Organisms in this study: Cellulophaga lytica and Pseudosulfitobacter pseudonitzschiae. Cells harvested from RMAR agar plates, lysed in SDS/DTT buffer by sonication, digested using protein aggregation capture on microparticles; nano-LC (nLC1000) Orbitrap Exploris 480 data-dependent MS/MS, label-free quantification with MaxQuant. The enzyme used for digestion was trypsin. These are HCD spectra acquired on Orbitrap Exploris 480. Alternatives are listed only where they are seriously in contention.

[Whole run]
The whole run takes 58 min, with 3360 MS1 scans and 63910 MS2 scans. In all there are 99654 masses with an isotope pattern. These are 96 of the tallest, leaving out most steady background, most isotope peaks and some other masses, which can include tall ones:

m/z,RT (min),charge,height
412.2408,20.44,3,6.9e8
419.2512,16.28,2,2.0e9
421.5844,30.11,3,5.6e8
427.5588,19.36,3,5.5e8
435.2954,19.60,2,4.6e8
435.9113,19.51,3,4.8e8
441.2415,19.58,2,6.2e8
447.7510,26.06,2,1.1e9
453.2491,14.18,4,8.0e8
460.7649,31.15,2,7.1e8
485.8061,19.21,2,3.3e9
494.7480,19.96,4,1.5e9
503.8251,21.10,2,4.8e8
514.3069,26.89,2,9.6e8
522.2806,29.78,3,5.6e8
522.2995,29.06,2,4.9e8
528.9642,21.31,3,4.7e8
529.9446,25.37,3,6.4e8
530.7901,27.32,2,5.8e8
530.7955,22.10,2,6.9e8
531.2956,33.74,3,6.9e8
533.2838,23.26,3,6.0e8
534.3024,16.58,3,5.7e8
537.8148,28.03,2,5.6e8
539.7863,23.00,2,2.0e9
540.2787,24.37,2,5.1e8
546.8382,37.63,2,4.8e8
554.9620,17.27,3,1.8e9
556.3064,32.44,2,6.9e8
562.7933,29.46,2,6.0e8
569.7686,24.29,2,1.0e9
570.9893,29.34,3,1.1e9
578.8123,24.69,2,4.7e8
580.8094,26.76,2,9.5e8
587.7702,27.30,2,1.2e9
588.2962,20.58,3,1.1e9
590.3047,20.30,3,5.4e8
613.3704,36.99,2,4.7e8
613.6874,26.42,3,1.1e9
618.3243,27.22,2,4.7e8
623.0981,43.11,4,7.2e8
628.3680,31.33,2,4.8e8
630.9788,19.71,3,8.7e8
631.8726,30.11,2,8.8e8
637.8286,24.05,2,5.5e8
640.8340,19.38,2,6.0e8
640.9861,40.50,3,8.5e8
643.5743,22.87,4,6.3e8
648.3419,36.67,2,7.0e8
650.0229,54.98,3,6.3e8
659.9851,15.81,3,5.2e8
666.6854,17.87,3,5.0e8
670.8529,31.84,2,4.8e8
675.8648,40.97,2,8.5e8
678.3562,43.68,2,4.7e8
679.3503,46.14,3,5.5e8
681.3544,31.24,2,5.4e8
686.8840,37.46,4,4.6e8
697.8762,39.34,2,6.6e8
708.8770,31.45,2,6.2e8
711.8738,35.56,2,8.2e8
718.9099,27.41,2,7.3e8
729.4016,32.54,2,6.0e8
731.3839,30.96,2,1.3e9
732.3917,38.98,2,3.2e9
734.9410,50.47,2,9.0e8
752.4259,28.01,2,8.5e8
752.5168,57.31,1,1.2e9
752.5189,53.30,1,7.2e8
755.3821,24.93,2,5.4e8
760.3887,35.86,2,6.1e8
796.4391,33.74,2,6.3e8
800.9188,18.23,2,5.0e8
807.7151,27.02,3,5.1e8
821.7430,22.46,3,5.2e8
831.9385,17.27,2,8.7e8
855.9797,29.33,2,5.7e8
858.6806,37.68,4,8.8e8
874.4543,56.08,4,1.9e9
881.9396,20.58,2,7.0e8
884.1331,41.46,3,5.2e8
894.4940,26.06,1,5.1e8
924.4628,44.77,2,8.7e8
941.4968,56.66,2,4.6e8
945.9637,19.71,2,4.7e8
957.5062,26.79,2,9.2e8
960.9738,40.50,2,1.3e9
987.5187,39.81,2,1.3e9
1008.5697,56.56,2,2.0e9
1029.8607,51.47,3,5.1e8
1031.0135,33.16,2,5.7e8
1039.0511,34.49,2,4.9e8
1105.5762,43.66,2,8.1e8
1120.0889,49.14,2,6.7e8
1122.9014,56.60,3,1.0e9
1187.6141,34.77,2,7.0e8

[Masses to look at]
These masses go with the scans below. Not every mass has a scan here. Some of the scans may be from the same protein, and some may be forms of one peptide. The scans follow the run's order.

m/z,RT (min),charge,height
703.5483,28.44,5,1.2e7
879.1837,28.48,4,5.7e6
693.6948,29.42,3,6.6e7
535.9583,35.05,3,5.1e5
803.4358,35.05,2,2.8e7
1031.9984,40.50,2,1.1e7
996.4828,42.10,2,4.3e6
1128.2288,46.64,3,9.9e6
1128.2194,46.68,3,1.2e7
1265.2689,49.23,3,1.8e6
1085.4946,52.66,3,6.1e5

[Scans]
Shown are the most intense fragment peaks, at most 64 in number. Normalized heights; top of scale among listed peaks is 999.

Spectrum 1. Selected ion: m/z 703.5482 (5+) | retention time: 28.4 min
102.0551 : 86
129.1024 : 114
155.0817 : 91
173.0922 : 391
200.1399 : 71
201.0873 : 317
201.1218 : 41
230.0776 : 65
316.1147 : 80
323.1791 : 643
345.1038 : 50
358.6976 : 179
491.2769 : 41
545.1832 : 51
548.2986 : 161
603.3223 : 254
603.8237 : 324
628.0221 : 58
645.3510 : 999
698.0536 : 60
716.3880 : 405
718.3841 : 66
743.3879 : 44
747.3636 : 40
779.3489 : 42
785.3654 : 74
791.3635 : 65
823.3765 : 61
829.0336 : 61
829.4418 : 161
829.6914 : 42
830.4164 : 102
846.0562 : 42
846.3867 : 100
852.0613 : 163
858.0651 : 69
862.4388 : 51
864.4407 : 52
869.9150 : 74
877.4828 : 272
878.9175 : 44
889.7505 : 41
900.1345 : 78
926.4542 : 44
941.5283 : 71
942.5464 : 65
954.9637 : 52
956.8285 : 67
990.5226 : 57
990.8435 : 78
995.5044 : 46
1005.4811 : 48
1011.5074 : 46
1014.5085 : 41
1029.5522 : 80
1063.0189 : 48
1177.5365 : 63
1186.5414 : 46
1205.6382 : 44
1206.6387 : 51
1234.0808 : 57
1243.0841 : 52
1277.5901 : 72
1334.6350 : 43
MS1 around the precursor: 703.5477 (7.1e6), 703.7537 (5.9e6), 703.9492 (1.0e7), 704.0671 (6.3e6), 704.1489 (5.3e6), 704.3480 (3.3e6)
Proposed sequence: AEDNDTGILSTHLHSEGQHAEELSLIAPGMGKR
Match probability: 90%
Other contenders: none
Identified fragments: y(4) 491.2769, y(5) 548.2986, y(6) 645.3510, y(6)²⁺ 323.1791, y(7) 716.3880, y(7)²⁺ 358.6976, y(9) 942.5464, y(24)³⁺ 862.4388, y(25)³⁺ 900.1345, y(27)³⁺ 956.8285, y(28)³⁺ 990.5226, b(2) 201.0873, b(3) 316.1147, b(5) 545.1832, b(22)²⁺ 1186.5414, b(22)³⁺ 791.3635, b(23)²⁺ 1243.0841, b(23)³⁺ 829.0336, b(24)³⁺ 858.0651, b(22)-H2O²⁺ 1177.5365, b(23)-H2O²⁺ 1234.0808, b(24)-H2O²⁺ 1277.5901, b(25)-NH3²⁺ 1334.6350, a(2) 173.0922, internal-PG 155.0817, internal-LS 201.1218, internal-DN 230.0776, internal-DND 345.1038, Imm-E 102.0551

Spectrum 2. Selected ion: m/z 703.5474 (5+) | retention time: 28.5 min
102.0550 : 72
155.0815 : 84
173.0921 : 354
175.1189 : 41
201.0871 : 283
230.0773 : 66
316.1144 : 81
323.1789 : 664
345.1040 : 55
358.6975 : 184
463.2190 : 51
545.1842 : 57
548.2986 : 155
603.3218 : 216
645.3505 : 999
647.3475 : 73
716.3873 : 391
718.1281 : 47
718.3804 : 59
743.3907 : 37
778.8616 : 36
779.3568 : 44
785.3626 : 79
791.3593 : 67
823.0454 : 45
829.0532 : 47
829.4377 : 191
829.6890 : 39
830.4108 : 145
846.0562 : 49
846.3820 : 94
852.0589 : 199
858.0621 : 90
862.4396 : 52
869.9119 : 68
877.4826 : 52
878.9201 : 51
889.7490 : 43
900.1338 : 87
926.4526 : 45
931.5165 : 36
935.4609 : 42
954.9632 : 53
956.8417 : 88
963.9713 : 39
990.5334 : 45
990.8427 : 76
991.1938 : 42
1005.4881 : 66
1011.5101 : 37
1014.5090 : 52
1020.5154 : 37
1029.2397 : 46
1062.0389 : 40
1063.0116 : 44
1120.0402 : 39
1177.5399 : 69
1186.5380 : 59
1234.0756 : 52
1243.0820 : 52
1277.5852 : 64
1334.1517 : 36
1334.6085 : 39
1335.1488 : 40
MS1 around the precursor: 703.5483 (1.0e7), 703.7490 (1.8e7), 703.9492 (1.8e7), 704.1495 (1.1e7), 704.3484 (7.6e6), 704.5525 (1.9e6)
Same precursor as scan 1 and at about the same time. Recurring here: that scan's y(5), y(6), y(6)²⁺, y(7), y(7)²⁺, y(24)³⁺, y(25)³⁺ and y(27)³⁺.
Proposed sequence: AEDNDTGILSTHLHSEGQHAEELSLIAPGMGKR
Match probability: 90%
Other contenders: none
Identified fragments: y(1) 175.1189, y(5) 548.2986, y(6) 645.3505, y(6)²⁺ 323.1789, y(7) 716.3873, y(7)²⁺ 358.6975, y(24)³⁺ 862.4396, y(25)³⁺ 900.1338, y(27)³⁺ 956.8417, b(2) 201.0871, b(3) 316.1144, b(5) 545.1842, b(22)²⁺ 1186.5380, b(22)³⁺ 791.3593, b(23)²⁺ 1243.0820, b(23)³⁺ 829.0532, b(24)³⁺ 858.0621, b(22)-H2O²⁺ 1177.5399, b(23)-H2O²⁺ 1234.0756, b(24)-H2O²⁺ 1277.5852, b(25)-NH3²⁺ 1334.6085, a(2) 173.0921, internal-PG 155.0815, internal-DN 230.0773, internal-DND 345.1040, Imm-E 102.0550

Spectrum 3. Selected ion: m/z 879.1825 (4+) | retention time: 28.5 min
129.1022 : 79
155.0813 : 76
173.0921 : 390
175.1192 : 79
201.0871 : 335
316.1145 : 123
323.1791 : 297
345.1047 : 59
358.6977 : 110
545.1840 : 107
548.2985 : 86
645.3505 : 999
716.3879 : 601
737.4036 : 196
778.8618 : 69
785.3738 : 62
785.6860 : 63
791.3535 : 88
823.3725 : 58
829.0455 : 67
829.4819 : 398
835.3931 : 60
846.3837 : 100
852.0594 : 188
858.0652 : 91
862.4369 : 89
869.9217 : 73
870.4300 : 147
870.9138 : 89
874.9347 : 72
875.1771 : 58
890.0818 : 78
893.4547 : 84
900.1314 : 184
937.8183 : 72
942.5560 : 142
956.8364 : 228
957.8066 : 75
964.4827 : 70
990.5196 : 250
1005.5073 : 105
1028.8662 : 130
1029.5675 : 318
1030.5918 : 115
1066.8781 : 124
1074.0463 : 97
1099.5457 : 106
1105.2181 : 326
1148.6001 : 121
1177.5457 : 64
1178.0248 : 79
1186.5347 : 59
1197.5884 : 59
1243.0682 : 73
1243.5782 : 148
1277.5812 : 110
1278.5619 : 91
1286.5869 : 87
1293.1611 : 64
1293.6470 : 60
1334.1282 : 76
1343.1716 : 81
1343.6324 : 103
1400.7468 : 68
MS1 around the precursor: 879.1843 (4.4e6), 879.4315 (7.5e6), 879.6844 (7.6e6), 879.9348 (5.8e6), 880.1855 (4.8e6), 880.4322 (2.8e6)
The same neutral mass as scan 2, at another charge and at about the same time. Shared peaks include scan 2's y(5), y(6), y(6)²⁺, y(7), y(7)²⁺, y(24)³⁺, y(25)³⁺ and y(27)³⁺.
Proposed sequence: AEDNDTGILSTHLHSEGQHAEELSLIAPGMGKR
Match probability: 99%
Other contenders: none
Identified fragments: y(1) 175.1192, y(5) 548.2985, y(6) 645.3505, y(6)²⁺ 323.1791, y(7) 716.3879, y(7)²⁺ 358.6977, y(8) 829.4819, y(9) 942.5560, y(13) 1400.7468, y(19)²⁺ 1005.5073, y(20)²⁺ 1074.0463, y(24)²⁺ 1293.1611, y(24)³⁺ 862.4369, y(25)³⁺ 900.1314, y(26)³⁺ 937.8183, y(27)³⁺ 956.8364, y(28)³⁺ 990.5196, y(29)³⁺ 1028.8662, y(30)³⁺ 1066.8781, y(31)³⁺ 1105.2181, b(2) 201.0871, b(3) 316.1145, b(5) 545.1840, b(22)²⁺ 1186.5347, b(22)³⁺ 791.3535, b(23)²⁺ 1243.0682, b(23)³⁺ 829.0455, b(24)²⁺ 1286.5869, b(24)³⁺ 858.0652, b(22)-NH3²⁺ 1178.0248, b(24)-H2O²⁺ 1277.5812, b(25)-H2O²⁺ 1334.1282, a(2) 173.0921, parent-NH3⁴⁺ 874.9347, internal-PG 155.0813, internal-DND 345.1047, b(23)²⁺ M+1 1243.5782

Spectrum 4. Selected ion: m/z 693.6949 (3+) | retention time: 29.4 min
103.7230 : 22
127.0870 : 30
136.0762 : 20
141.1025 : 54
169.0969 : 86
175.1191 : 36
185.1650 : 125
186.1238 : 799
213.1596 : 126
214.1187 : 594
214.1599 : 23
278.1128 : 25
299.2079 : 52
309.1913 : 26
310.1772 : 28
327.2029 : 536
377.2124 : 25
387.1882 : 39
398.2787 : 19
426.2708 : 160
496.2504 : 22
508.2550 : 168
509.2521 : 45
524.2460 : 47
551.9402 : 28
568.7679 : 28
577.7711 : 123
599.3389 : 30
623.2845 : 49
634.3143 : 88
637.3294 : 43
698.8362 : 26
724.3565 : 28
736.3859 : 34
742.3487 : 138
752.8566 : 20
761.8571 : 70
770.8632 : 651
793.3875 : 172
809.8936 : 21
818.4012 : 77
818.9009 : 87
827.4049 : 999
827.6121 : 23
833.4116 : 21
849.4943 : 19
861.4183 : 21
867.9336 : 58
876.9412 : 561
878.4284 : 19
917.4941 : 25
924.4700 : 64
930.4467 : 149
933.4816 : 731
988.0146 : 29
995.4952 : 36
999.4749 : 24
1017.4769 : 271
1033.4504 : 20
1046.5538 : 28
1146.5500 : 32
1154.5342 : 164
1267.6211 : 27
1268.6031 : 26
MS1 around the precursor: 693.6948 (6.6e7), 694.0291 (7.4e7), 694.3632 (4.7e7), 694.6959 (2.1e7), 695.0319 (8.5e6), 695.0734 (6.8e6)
Proposed sequence: NVLVIGSELHSHGLDMTTR
Match probability: 99%
Other contenders: none
Identified fragments: y(1) 175.1191, y(3) 377.2124, y(4) 508.2550, y(5) 623.2845, y(7) 793.3875, y(8) 930.4467, y(9) 1017.4769, y(10) 1154.5342, y(10)²⁺ 577.7711, y(11) 1267.6211, y(11)²⁺ 634.3143, y(12)²⁺ 698.8362, y(13)²⁺ 742.3487, y(14)²⁺ 770.8632, y(15)²⁺ 827.4049, y(16)²⁺ 876.9412, y(17)²⁺ 933.4816, b(2) 214.1187, b(3) 327.2029, b(4) 426.2708, y(9)-H2O 999.4749, y(10)-H2O²⁺ 568.7679, y(14)-H2O²⁺ 761.8571, y(15)-H2O²⁺ 818.4012, y(16)-H2O²⁺ 867.9336, y(17)-H2O²⁺ 924.4700, b(3)-H2O 309.1913, b(3)-NH3 310.1772, a(2) 186.1238, a(3) 299.2079, a(4) 398.2787, internal-VL-CO 185.1650, internal-VL 213.1596, internal-IGSE 387.1882, y(15)-H2O²⁺ M+1 818.9009

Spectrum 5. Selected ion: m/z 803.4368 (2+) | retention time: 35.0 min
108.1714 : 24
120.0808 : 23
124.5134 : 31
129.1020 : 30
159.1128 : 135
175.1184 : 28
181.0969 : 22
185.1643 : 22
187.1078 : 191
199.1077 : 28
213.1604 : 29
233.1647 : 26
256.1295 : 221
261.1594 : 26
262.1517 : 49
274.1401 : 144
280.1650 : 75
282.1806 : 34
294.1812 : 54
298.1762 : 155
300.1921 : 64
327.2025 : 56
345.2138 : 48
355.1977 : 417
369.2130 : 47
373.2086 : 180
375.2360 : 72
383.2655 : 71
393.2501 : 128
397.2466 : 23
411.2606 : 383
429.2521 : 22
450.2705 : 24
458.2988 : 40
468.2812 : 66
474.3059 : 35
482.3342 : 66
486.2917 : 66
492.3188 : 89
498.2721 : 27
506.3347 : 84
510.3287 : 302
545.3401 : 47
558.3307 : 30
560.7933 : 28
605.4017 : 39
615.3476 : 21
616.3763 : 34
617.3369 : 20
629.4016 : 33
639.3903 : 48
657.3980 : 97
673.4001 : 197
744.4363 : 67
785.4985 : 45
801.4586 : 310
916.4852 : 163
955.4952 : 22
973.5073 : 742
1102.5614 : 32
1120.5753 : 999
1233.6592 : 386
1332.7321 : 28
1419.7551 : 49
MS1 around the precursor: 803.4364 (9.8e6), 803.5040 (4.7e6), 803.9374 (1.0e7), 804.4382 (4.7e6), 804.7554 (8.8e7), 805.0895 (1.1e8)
Proposed sequence: SVSVIFGDGAGAAVLSR
Match probability: 99%
Other contenders: none
Identified fragments: y(1) 175.1184, y(2) 262.1517, y(3) 375.2360, y(4) 474.3059, y(5) 545.3401, y(6) 616.3763, y(7) 673.4001, y(8) 744.4363, y(9) 801.4586, y(10) 916.4852, y(11) 973.5073, y(12) 1120.5753, y(12)²⁺ 560.7933, y(13) 1233.6592, y(13)²⁺ 617.3369, y(14) 1332.7321, y(15) 1419.7551, b(2) 187.1078, b(3) 274.1401, b(4) 373.2086, b(5) 486.2917, y(11)-H2O 955.4952, y(12)-H2O 1102.5614, b(3)-H2O 256.1295, b(4)-H2O 355.1977, b(5)-H2O 468.2812, b(6)-H2O 615.3476, a(2) 159.1128, a(4) 345.2138, a(5) 458.2988, internal-VI-CO 185.1643, internal-VI 213.1604, internal-IF-CO 233.1647, internal-IF 261.1594, internal-SVI-H2O 282.1806, internal-SVI 300.1921, Imm-F 120.0808

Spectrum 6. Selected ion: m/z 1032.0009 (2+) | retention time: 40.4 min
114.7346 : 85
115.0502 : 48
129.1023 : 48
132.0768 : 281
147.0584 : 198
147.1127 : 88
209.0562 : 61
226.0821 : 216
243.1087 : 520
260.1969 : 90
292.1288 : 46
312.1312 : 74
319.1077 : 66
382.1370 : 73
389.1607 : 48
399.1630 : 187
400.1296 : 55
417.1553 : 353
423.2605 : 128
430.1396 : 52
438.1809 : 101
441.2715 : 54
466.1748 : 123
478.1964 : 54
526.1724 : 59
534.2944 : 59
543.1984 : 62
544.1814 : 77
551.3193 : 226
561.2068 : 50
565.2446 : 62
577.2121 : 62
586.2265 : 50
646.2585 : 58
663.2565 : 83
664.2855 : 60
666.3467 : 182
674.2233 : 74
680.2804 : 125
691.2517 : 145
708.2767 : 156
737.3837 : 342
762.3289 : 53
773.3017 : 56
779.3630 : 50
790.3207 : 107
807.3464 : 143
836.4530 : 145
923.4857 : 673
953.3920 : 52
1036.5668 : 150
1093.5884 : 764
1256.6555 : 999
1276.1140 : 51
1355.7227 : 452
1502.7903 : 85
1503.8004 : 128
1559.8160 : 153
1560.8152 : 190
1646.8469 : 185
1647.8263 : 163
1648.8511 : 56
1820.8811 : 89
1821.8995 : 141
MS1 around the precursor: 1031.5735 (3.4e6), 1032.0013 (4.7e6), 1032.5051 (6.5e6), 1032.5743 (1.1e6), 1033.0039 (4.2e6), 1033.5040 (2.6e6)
Proposed sequence: NQC[+71.0371]SGFVYGISVADQYIK
Match probability: 90%
Other contenders: none
Identified fragments: y(1) 147.1127, y(2) 260.1969, y(3) 423.2605, y(4) 551.3193, y(5) 666.3467, y(6) 737.3837, y(7) 836.4530, y(8) 923.4857, y(9) 1036.5668, y(10) 1093.5884, y(11) 1256.6555, y(12) 1355.7227, y(13) 1502.7903, y(14) 1559.8160, y(15) 1646.8469, y(16) 1820.8811, b(2) 243.1087, b(3) 417.1553, b(5) 561.2068, b(6) 708.2767, b(7) 807.3464, y(1)-H2O 129.1023, y(4)-NH3 534.2944, b(2)-NH3 226.0821, b(3)-NH3 400.1296, b(5)-H2O 543.1984, b(5)-NH3 544.1814, b(6)-NH3 691.2517, b(7)-NH3 790.3207, b(8)-NH3 953.3920, a(3) 389.1607, a(6) 680.2804, internal-QY 292.1288, internal-C[+71.0371]SG 319.1077, internal-C[+71.0371]SGF 466.1748, internal-ADQY 478.1964, y(13) M+1 1503.8004, y(14) M+1 1560.8152, y(16) M+1 1821.8995

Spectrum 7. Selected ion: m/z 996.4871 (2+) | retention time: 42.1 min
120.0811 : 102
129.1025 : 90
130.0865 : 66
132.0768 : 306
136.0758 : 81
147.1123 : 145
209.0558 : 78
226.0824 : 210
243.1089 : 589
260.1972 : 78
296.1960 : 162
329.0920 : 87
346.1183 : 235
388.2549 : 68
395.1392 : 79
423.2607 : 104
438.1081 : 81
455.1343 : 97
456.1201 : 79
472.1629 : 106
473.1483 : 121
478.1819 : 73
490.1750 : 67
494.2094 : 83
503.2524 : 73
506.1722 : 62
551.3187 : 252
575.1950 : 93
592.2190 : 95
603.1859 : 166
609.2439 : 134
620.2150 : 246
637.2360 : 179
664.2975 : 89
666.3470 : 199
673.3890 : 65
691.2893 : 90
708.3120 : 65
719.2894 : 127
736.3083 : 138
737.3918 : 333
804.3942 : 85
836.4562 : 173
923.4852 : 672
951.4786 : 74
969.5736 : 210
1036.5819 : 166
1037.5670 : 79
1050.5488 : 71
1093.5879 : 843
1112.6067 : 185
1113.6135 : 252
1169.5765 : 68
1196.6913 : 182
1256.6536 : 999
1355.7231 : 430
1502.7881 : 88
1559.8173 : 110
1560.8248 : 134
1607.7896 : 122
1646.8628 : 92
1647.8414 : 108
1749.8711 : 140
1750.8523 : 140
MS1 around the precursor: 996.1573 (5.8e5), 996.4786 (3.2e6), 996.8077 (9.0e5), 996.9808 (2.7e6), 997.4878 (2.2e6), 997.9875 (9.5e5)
Relative to scan 6, the neutral mass is about 71.03 Da lighter. Shared peaks include that scan's y(8), y(9), y(10), y(11), y(12), y(13), y(14) and y(15). Shifted by that mass: that scan's b(3) to 346.1183, b(5) to 490.1750, b(6) to 637.2360, b(7) to 736.3083, y(16) to 1749.8711.
Proposed sequence: NQCSGFVYGISVADQYIK
Match probability: 90%
Other contenders: none
Identified fragments: y(1) 147.1123, y(2) 260.1972, y(3) 423.2607, y(4) 551.3187, y(5) 666.3470, y(6) 737.3918, y(7) 836.4562, y(8) 923.4852, y(9) 1036.5819, y(10) 1093.5879, y(11) 1256.6536, y(12) 1355.7231, y(13) 1502.7881, y(14) 1559.8173, y(15) 1646.8628, y(16) 1749.8711, b(2) 243.1089, b(3) 346.1183, b(5) 490.1750, b(6) 637.2360, b(7) 736.3083, y(1)-H2O 129.1025, y(1)-NH3 130.0865, b(2)-NH3 226.0824, b(3)-NH3 329.0920, b(5)-H2O 472.1629, b(5)-NH3 473.1483, b(6)-NH3 620.2150, b(7)-NH3 719.2894, a(6) 609.2439, a(7) 708.3120, internal-CSGF 395.1392, Imm-F 120.0811, Imm-Y 136.0758, y(14) M+1 1560.8248

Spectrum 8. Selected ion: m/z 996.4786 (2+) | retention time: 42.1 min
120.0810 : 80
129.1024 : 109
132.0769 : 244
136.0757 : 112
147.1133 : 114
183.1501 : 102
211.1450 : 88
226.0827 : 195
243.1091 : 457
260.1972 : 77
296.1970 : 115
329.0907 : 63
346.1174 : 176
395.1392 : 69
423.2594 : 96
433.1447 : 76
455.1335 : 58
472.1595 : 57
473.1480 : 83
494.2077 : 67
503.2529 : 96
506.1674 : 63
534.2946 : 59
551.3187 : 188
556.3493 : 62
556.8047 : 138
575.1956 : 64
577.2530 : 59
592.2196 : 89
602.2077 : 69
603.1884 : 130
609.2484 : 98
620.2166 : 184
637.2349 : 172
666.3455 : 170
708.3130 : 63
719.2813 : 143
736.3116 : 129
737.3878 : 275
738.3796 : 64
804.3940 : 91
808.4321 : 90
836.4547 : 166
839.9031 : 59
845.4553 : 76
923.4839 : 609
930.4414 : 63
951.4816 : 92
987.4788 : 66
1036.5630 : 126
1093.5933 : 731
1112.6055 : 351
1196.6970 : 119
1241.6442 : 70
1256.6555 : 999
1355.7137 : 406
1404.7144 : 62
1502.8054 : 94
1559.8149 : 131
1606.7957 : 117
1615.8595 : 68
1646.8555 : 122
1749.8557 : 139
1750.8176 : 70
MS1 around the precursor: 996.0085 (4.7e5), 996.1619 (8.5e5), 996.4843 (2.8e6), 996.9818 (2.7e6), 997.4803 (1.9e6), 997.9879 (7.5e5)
The same precursor as scan 7 and at about the same time. Recurring here: scan 7's y(9), y(10), y(11), y(12), y(13), y(14), y(15) and y(16).
Proposed sequence: NQCSGFVYGISVADQYIK
Match probability: 90%
Other contenders: none
Identified fragments: y(1) 147.1133, y(2) 260.1972, y(3) 423.2594, y(4) 551.3187, y(5) 666.3455, y(6) 737.3878, y(7) 836.4547, y(8) 923.4839, y(9) 1036.5630, y(10) 1093.5933, y(11) 1256.6555, y(12) 1355.7137, y(13) 1502.8054, y(14) 1559.8149, y(15) 1646.8555, y(16) 1749.8557, b(2) 243.1091, b(3) 346.1174, b(4) 433.1447, b(6) 637.2349, b(7) 736.3116, y(1)-H2O 129.1024, y(4)-NH3 534.2946, y(17)-H2O²⁺ 930.4414, b(2)-NH3 226.0827, b(3)-NH3 329.0907, b(5)-H2O 472.1595, b(5)-NH3 473.1480, b(6)-NH3 620.2166, b(7)-NH3 719.2813, a(6) 609.2484, a(7) 708.3130, parent-H2O²⁺ 987.4788, internal-CSGF 395.1392, Imm-F 120.0810, Imm-Y 136.0757

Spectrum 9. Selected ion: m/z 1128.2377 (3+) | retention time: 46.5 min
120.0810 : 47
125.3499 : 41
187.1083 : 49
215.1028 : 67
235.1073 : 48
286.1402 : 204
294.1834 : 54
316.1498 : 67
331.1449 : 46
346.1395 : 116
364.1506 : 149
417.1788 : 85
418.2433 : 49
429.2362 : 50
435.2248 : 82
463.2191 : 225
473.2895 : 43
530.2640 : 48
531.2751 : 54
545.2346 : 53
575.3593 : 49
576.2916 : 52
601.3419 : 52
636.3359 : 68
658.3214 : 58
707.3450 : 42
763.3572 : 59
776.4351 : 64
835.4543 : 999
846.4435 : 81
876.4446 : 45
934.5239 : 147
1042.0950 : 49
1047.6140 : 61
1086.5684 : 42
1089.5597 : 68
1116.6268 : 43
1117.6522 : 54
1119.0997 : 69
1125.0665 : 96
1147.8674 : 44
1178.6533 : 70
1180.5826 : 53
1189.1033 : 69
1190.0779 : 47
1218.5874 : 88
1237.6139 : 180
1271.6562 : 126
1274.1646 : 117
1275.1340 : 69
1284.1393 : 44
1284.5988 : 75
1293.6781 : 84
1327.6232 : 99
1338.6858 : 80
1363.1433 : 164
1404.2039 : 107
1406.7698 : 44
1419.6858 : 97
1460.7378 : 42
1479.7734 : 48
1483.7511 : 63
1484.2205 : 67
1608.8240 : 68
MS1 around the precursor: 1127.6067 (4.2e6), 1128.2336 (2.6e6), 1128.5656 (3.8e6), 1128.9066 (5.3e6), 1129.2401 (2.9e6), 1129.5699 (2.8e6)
Proposed sequence: FSEVIMEGLQANNLEVSDIDMLVPHQANLR
Match probability: 99%
Other contenders: none
Identified fragments: y(4) 473.2895, y(5) 601.3419, y(7) 835.4543, y(8) 934.5239, y(9) 1047.6140, y(10) 1178.6533, y(11) 1293.6781, y(12) 1406.7698, y(14) 1608.8240, y(19)²⁺ 1089.5597, y(20)²⁺ 1125.0665, y(21)²⁺ 1189.1033, y(23)²⁺ 1274.1646, y(24)²⁺ 1338.6858, y(25)²⁺ 1404.2039, y(26)²⁺ 1460.7378, b(2) 235.1073, b(3) 364.1506, b(4) 463.2191, b(5) 576.2916, b(6) 707.3450, y(21)-NH3²⁺ 1180.5826, b(3)-H2O 346.1395, a(4) 435.2248, internal-VS 187.1083, internal-SEV 316.1498, internal-SEVI 429.2362, Imm-F 120.0810
Likely interfering peptide: GDIMLLEDHINLLGGSPLAFK (2+, m/z 1127.11): b(3) 286.1402, y(2) 294.1834, b(4) 417.1788, b(5) 530.2640, y(5) 575.3593, y(8) 776.4351

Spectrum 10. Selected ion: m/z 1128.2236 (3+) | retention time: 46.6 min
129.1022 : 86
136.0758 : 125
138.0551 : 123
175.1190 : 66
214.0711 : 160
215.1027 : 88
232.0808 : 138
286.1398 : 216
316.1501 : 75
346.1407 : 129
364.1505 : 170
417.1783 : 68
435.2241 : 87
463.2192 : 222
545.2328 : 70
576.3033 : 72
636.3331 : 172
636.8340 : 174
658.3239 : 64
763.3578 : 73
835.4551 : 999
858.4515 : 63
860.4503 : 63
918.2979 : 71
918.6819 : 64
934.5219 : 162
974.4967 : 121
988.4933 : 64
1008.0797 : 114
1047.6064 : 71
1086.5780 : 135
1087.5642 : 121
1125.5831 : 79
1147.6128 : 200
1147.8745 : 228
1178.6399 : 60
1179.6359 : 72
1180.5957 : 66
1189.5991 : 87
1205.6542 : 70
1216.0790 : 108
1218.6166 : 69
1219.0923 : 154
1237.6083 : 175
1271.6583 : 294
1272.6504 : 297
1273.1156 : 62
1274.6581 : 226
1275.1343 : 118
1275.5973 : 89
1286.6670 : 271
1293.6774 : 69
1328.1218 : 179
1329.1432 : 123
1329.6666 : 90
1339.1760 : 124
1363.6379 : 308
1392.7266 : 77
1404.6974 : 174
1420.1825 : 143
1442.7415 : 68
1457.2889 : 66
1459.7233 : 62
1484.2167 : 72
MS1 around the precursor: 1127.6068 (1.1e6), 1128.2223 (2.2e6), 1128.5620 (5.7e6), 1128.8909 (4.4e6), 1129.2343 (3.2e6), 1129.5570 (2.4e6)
Same precursor as scan 9 and at about the same time. The peaks in common include that scan's b(3), b(4), b(5), y(7), y(8), y(9), y(10) and y(11).
Proposed sequence: FSEVIMEGLQANNLEVSDIDMLVPHQANLR
Match probability: 90%
Other contenders: none
Identified fragments: y(1) 175.1190, y(7) 835.4551, y(8) 934.5219, y(9) 1047.6064, y(10) 1178.6399, y(11) 1293.6774, b(3) 364.1505, b(4) 463.2192, b(5) 576.3033, y(21)-NH3²⁺ 1180.5957, y(24)-H2O²⁺ 1329.6666, b(3)-H2O 346.1407, a(4) 435.2241, internal-SEV 316.1501, y(10) M+1 1179.6359

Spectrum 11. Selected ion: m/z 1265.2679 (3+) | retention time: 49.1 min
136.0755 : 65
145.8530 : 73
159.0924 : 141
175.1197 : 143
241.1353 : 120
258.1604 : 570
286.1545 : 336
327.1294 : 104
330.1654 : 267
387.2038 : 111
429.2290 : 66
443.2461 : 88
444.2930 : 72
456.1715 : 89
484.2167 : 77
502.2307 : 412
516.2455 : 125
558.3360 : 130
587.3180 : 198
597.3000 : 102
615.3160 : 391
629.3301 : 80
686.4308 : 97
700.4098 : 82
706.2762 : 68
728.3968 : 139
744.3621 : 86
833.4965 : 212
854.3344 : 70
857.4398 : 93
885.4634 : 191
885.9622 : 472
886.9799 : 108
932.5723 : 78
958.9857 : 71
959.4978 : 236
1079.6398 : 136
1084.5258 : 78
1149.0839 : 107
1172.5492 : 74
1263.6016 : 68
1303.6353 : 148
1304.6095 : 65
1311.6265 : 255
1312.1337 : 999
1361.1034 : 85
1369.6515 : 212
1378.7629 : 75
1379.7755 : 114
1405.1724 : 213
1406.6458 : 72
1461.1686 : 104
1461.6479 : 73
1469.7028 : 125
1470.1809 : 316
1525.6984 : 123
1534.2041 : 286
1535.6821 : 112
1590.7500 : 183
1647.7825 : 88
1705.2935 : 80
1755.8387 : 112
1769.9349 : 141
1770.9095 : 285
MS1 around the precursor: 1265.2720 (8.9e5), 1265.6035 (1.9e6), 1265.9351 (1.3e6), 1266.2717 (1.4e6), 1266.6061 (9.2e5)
Proposed sequence: WVTDIIEEADPNDESYFPYMNGQFVFKNAVVR
Match probability: 99%
Other contenders: none
Identified fragments: y(1) 175.1197, y(4) 444.2930, y(5) 558.3360, y(6) 686.4308, y(7) 833.4965, y(8) 932.5723, y(9) 1079.6398, y(12) 1378.7629, y(15) 1769.9349, y(15)²⁺ 885.4634, y(16)²⁺ 958.9857, y(22)²⁺ 1311.6265, b(2) 286.1545, b(3) 387.2038, b(4) 502.2307, b(5) 615.3160, b(6) 728.3968, b(7) 857.4398, b(10) 1172.5492, b(4)-H2O 484.2167, b(5)-H2O 597.3000, a(2) 258.1604, a(5) 587.3180, internal-DPN 327.1294, internal-TDI 330.1654, internal-PNDE 456.1715, Imm-Y 136.0755, Imm-W 159.0924, y(12) M+1 1379.7755

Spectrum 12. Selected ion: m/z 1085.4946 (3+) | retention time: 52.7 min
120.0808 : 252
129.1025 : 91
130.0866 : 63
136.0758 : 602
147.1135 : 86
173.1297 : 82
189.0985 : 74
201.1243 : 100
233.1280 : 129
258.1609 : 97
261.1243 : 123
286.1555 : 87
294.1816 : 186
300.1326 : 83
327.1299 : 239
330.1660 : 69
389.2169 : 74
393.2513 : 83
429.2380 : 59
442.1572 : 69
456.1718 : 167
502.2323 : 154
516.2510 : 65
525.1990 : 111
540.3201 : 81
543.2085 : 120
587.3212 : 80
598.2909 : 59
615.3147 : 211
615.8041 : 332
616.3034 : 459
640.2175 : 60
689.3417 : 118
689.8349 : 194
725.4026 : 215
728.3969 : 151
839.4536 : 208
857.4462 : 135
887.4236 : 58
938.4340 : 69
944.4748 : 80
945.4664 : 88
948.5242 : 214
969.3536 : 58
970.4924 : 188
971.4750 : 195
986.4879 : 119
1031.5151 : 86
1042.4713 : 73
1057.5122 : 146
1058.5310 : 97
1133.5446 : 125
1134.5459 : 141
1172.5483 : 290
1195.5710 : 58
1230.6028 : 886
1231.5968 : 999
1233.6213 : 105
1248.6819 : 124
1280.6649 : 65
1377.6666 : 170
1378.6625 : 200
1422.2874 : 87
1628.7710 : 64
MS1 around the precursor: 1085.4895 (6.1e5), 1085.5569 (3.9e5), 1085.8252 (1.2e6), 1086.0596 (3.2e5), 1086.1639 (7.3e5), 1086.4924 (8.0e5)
Against scan 11, the neutral mass is about 539.32 Da lighter. Shared peaks include scan 11's b(2), b(4), b(5), b(6), b(7) and b(10). Moved by the same mass: that scan's y(6) to 147.1135 (y(1) here), y(7) to 294.1816 (y(2) here), y(8) to 393.2513 (y(3) here), y(9) to 540.3201 (y(4) here), y(12) to 839.4536 (y(7) here).
Proposed sequence: WVTDIIEEADPNDESYFPYMNGQFVFK
Match probability: 99%
Other contenders: none
Identified fragments: y(1) 147.1135, y(2) 294.1816, y(3) 393.2513, y(4) 540.3201, y(6) 725.4026, y(7) 839.4536, y(8) 970.4924, y(9) 1133.5446, y(10) 1230.6028, y(10)²⁺ 615.8041, y(11) 1377.6666, y(11)²⁺ 689.3417, b(2) 286.1555, b(4) 502.2323, b(5) 615.3147, b(6) 728.3969, b(7) 857.4462, b(8) 986.4879, b(9) 1057.5122, b(10) 1172.5483, y(1)-H2O 129.1025, y(1)-NH3 130.0866, a(2) 258.1609, a(5) 587.3212, internal-VT-CO 173.1297, internal-VT 201.1243, internal-PY-CO 233.1280, internal-PY 261.1243, internal-NGQ 300.1326, internal-DPN 327.1299, internal-TDI 330.1660, internal-VTDI 429.2380, internal-DPND 442.1572, internal-PNDE 456.1718, internal-PNDES 543.2085, Imm-F 120.0808, Imm-Y 136.0758, y(10)²⁺ M+1 616.3034, y(9) M+1 1134.5459, y(10) M+1 1231.5968, y(11) M+1 1378.6625

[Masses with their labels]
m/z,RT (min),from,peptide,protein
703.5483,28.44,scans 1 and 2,AEDNDTGILSTHLHSEGQHAEELSLIAPGMGKR,fabH
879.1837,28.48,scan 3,AEDNDTGILSTHLHSEGQHAEELSLIAPGMGKR,fabH
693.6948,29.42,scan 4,NVLVIGSELHSHGLDMTTR,fabH
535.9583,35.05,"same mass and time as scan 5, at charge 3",SVSVIFGDGAGAAVLSR,fabH
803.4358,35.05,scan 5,SVSVIFGDGAGAAVLSR,fabH
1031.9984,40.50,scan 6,NQC[+71.0371]SGFVYGISVADQYIK,fabH
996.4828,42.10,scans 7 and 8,NQCSGFVYGISVADQYIK,fabH
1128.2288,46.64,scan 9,FSEVIMEGLQANNLEVSDIDMLVPHQANLR,fabH
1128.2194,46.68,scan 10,FSEVIMEGLQANNLEVSDIDMLVPHQANLR,fabH
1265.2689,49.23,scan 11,WVTDIIEEADPNDESYFPYMNGQFVFKNAVVR,fabH
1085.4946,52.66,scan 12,WVTDIIEEADPNDESYFPYMNGQFVFK,fabH

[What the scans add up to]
- Scans 1, 2, 3, 4, 5, 6, 7, 8, 9, 10, 11 and 12: 7 peptides of Beta-ketoacyl-[acyl-carrier-protein] synthase III (fabH, F0R9Z7). These scans cover residues 113-130, 136-154 and 157-268 of its 336 residues.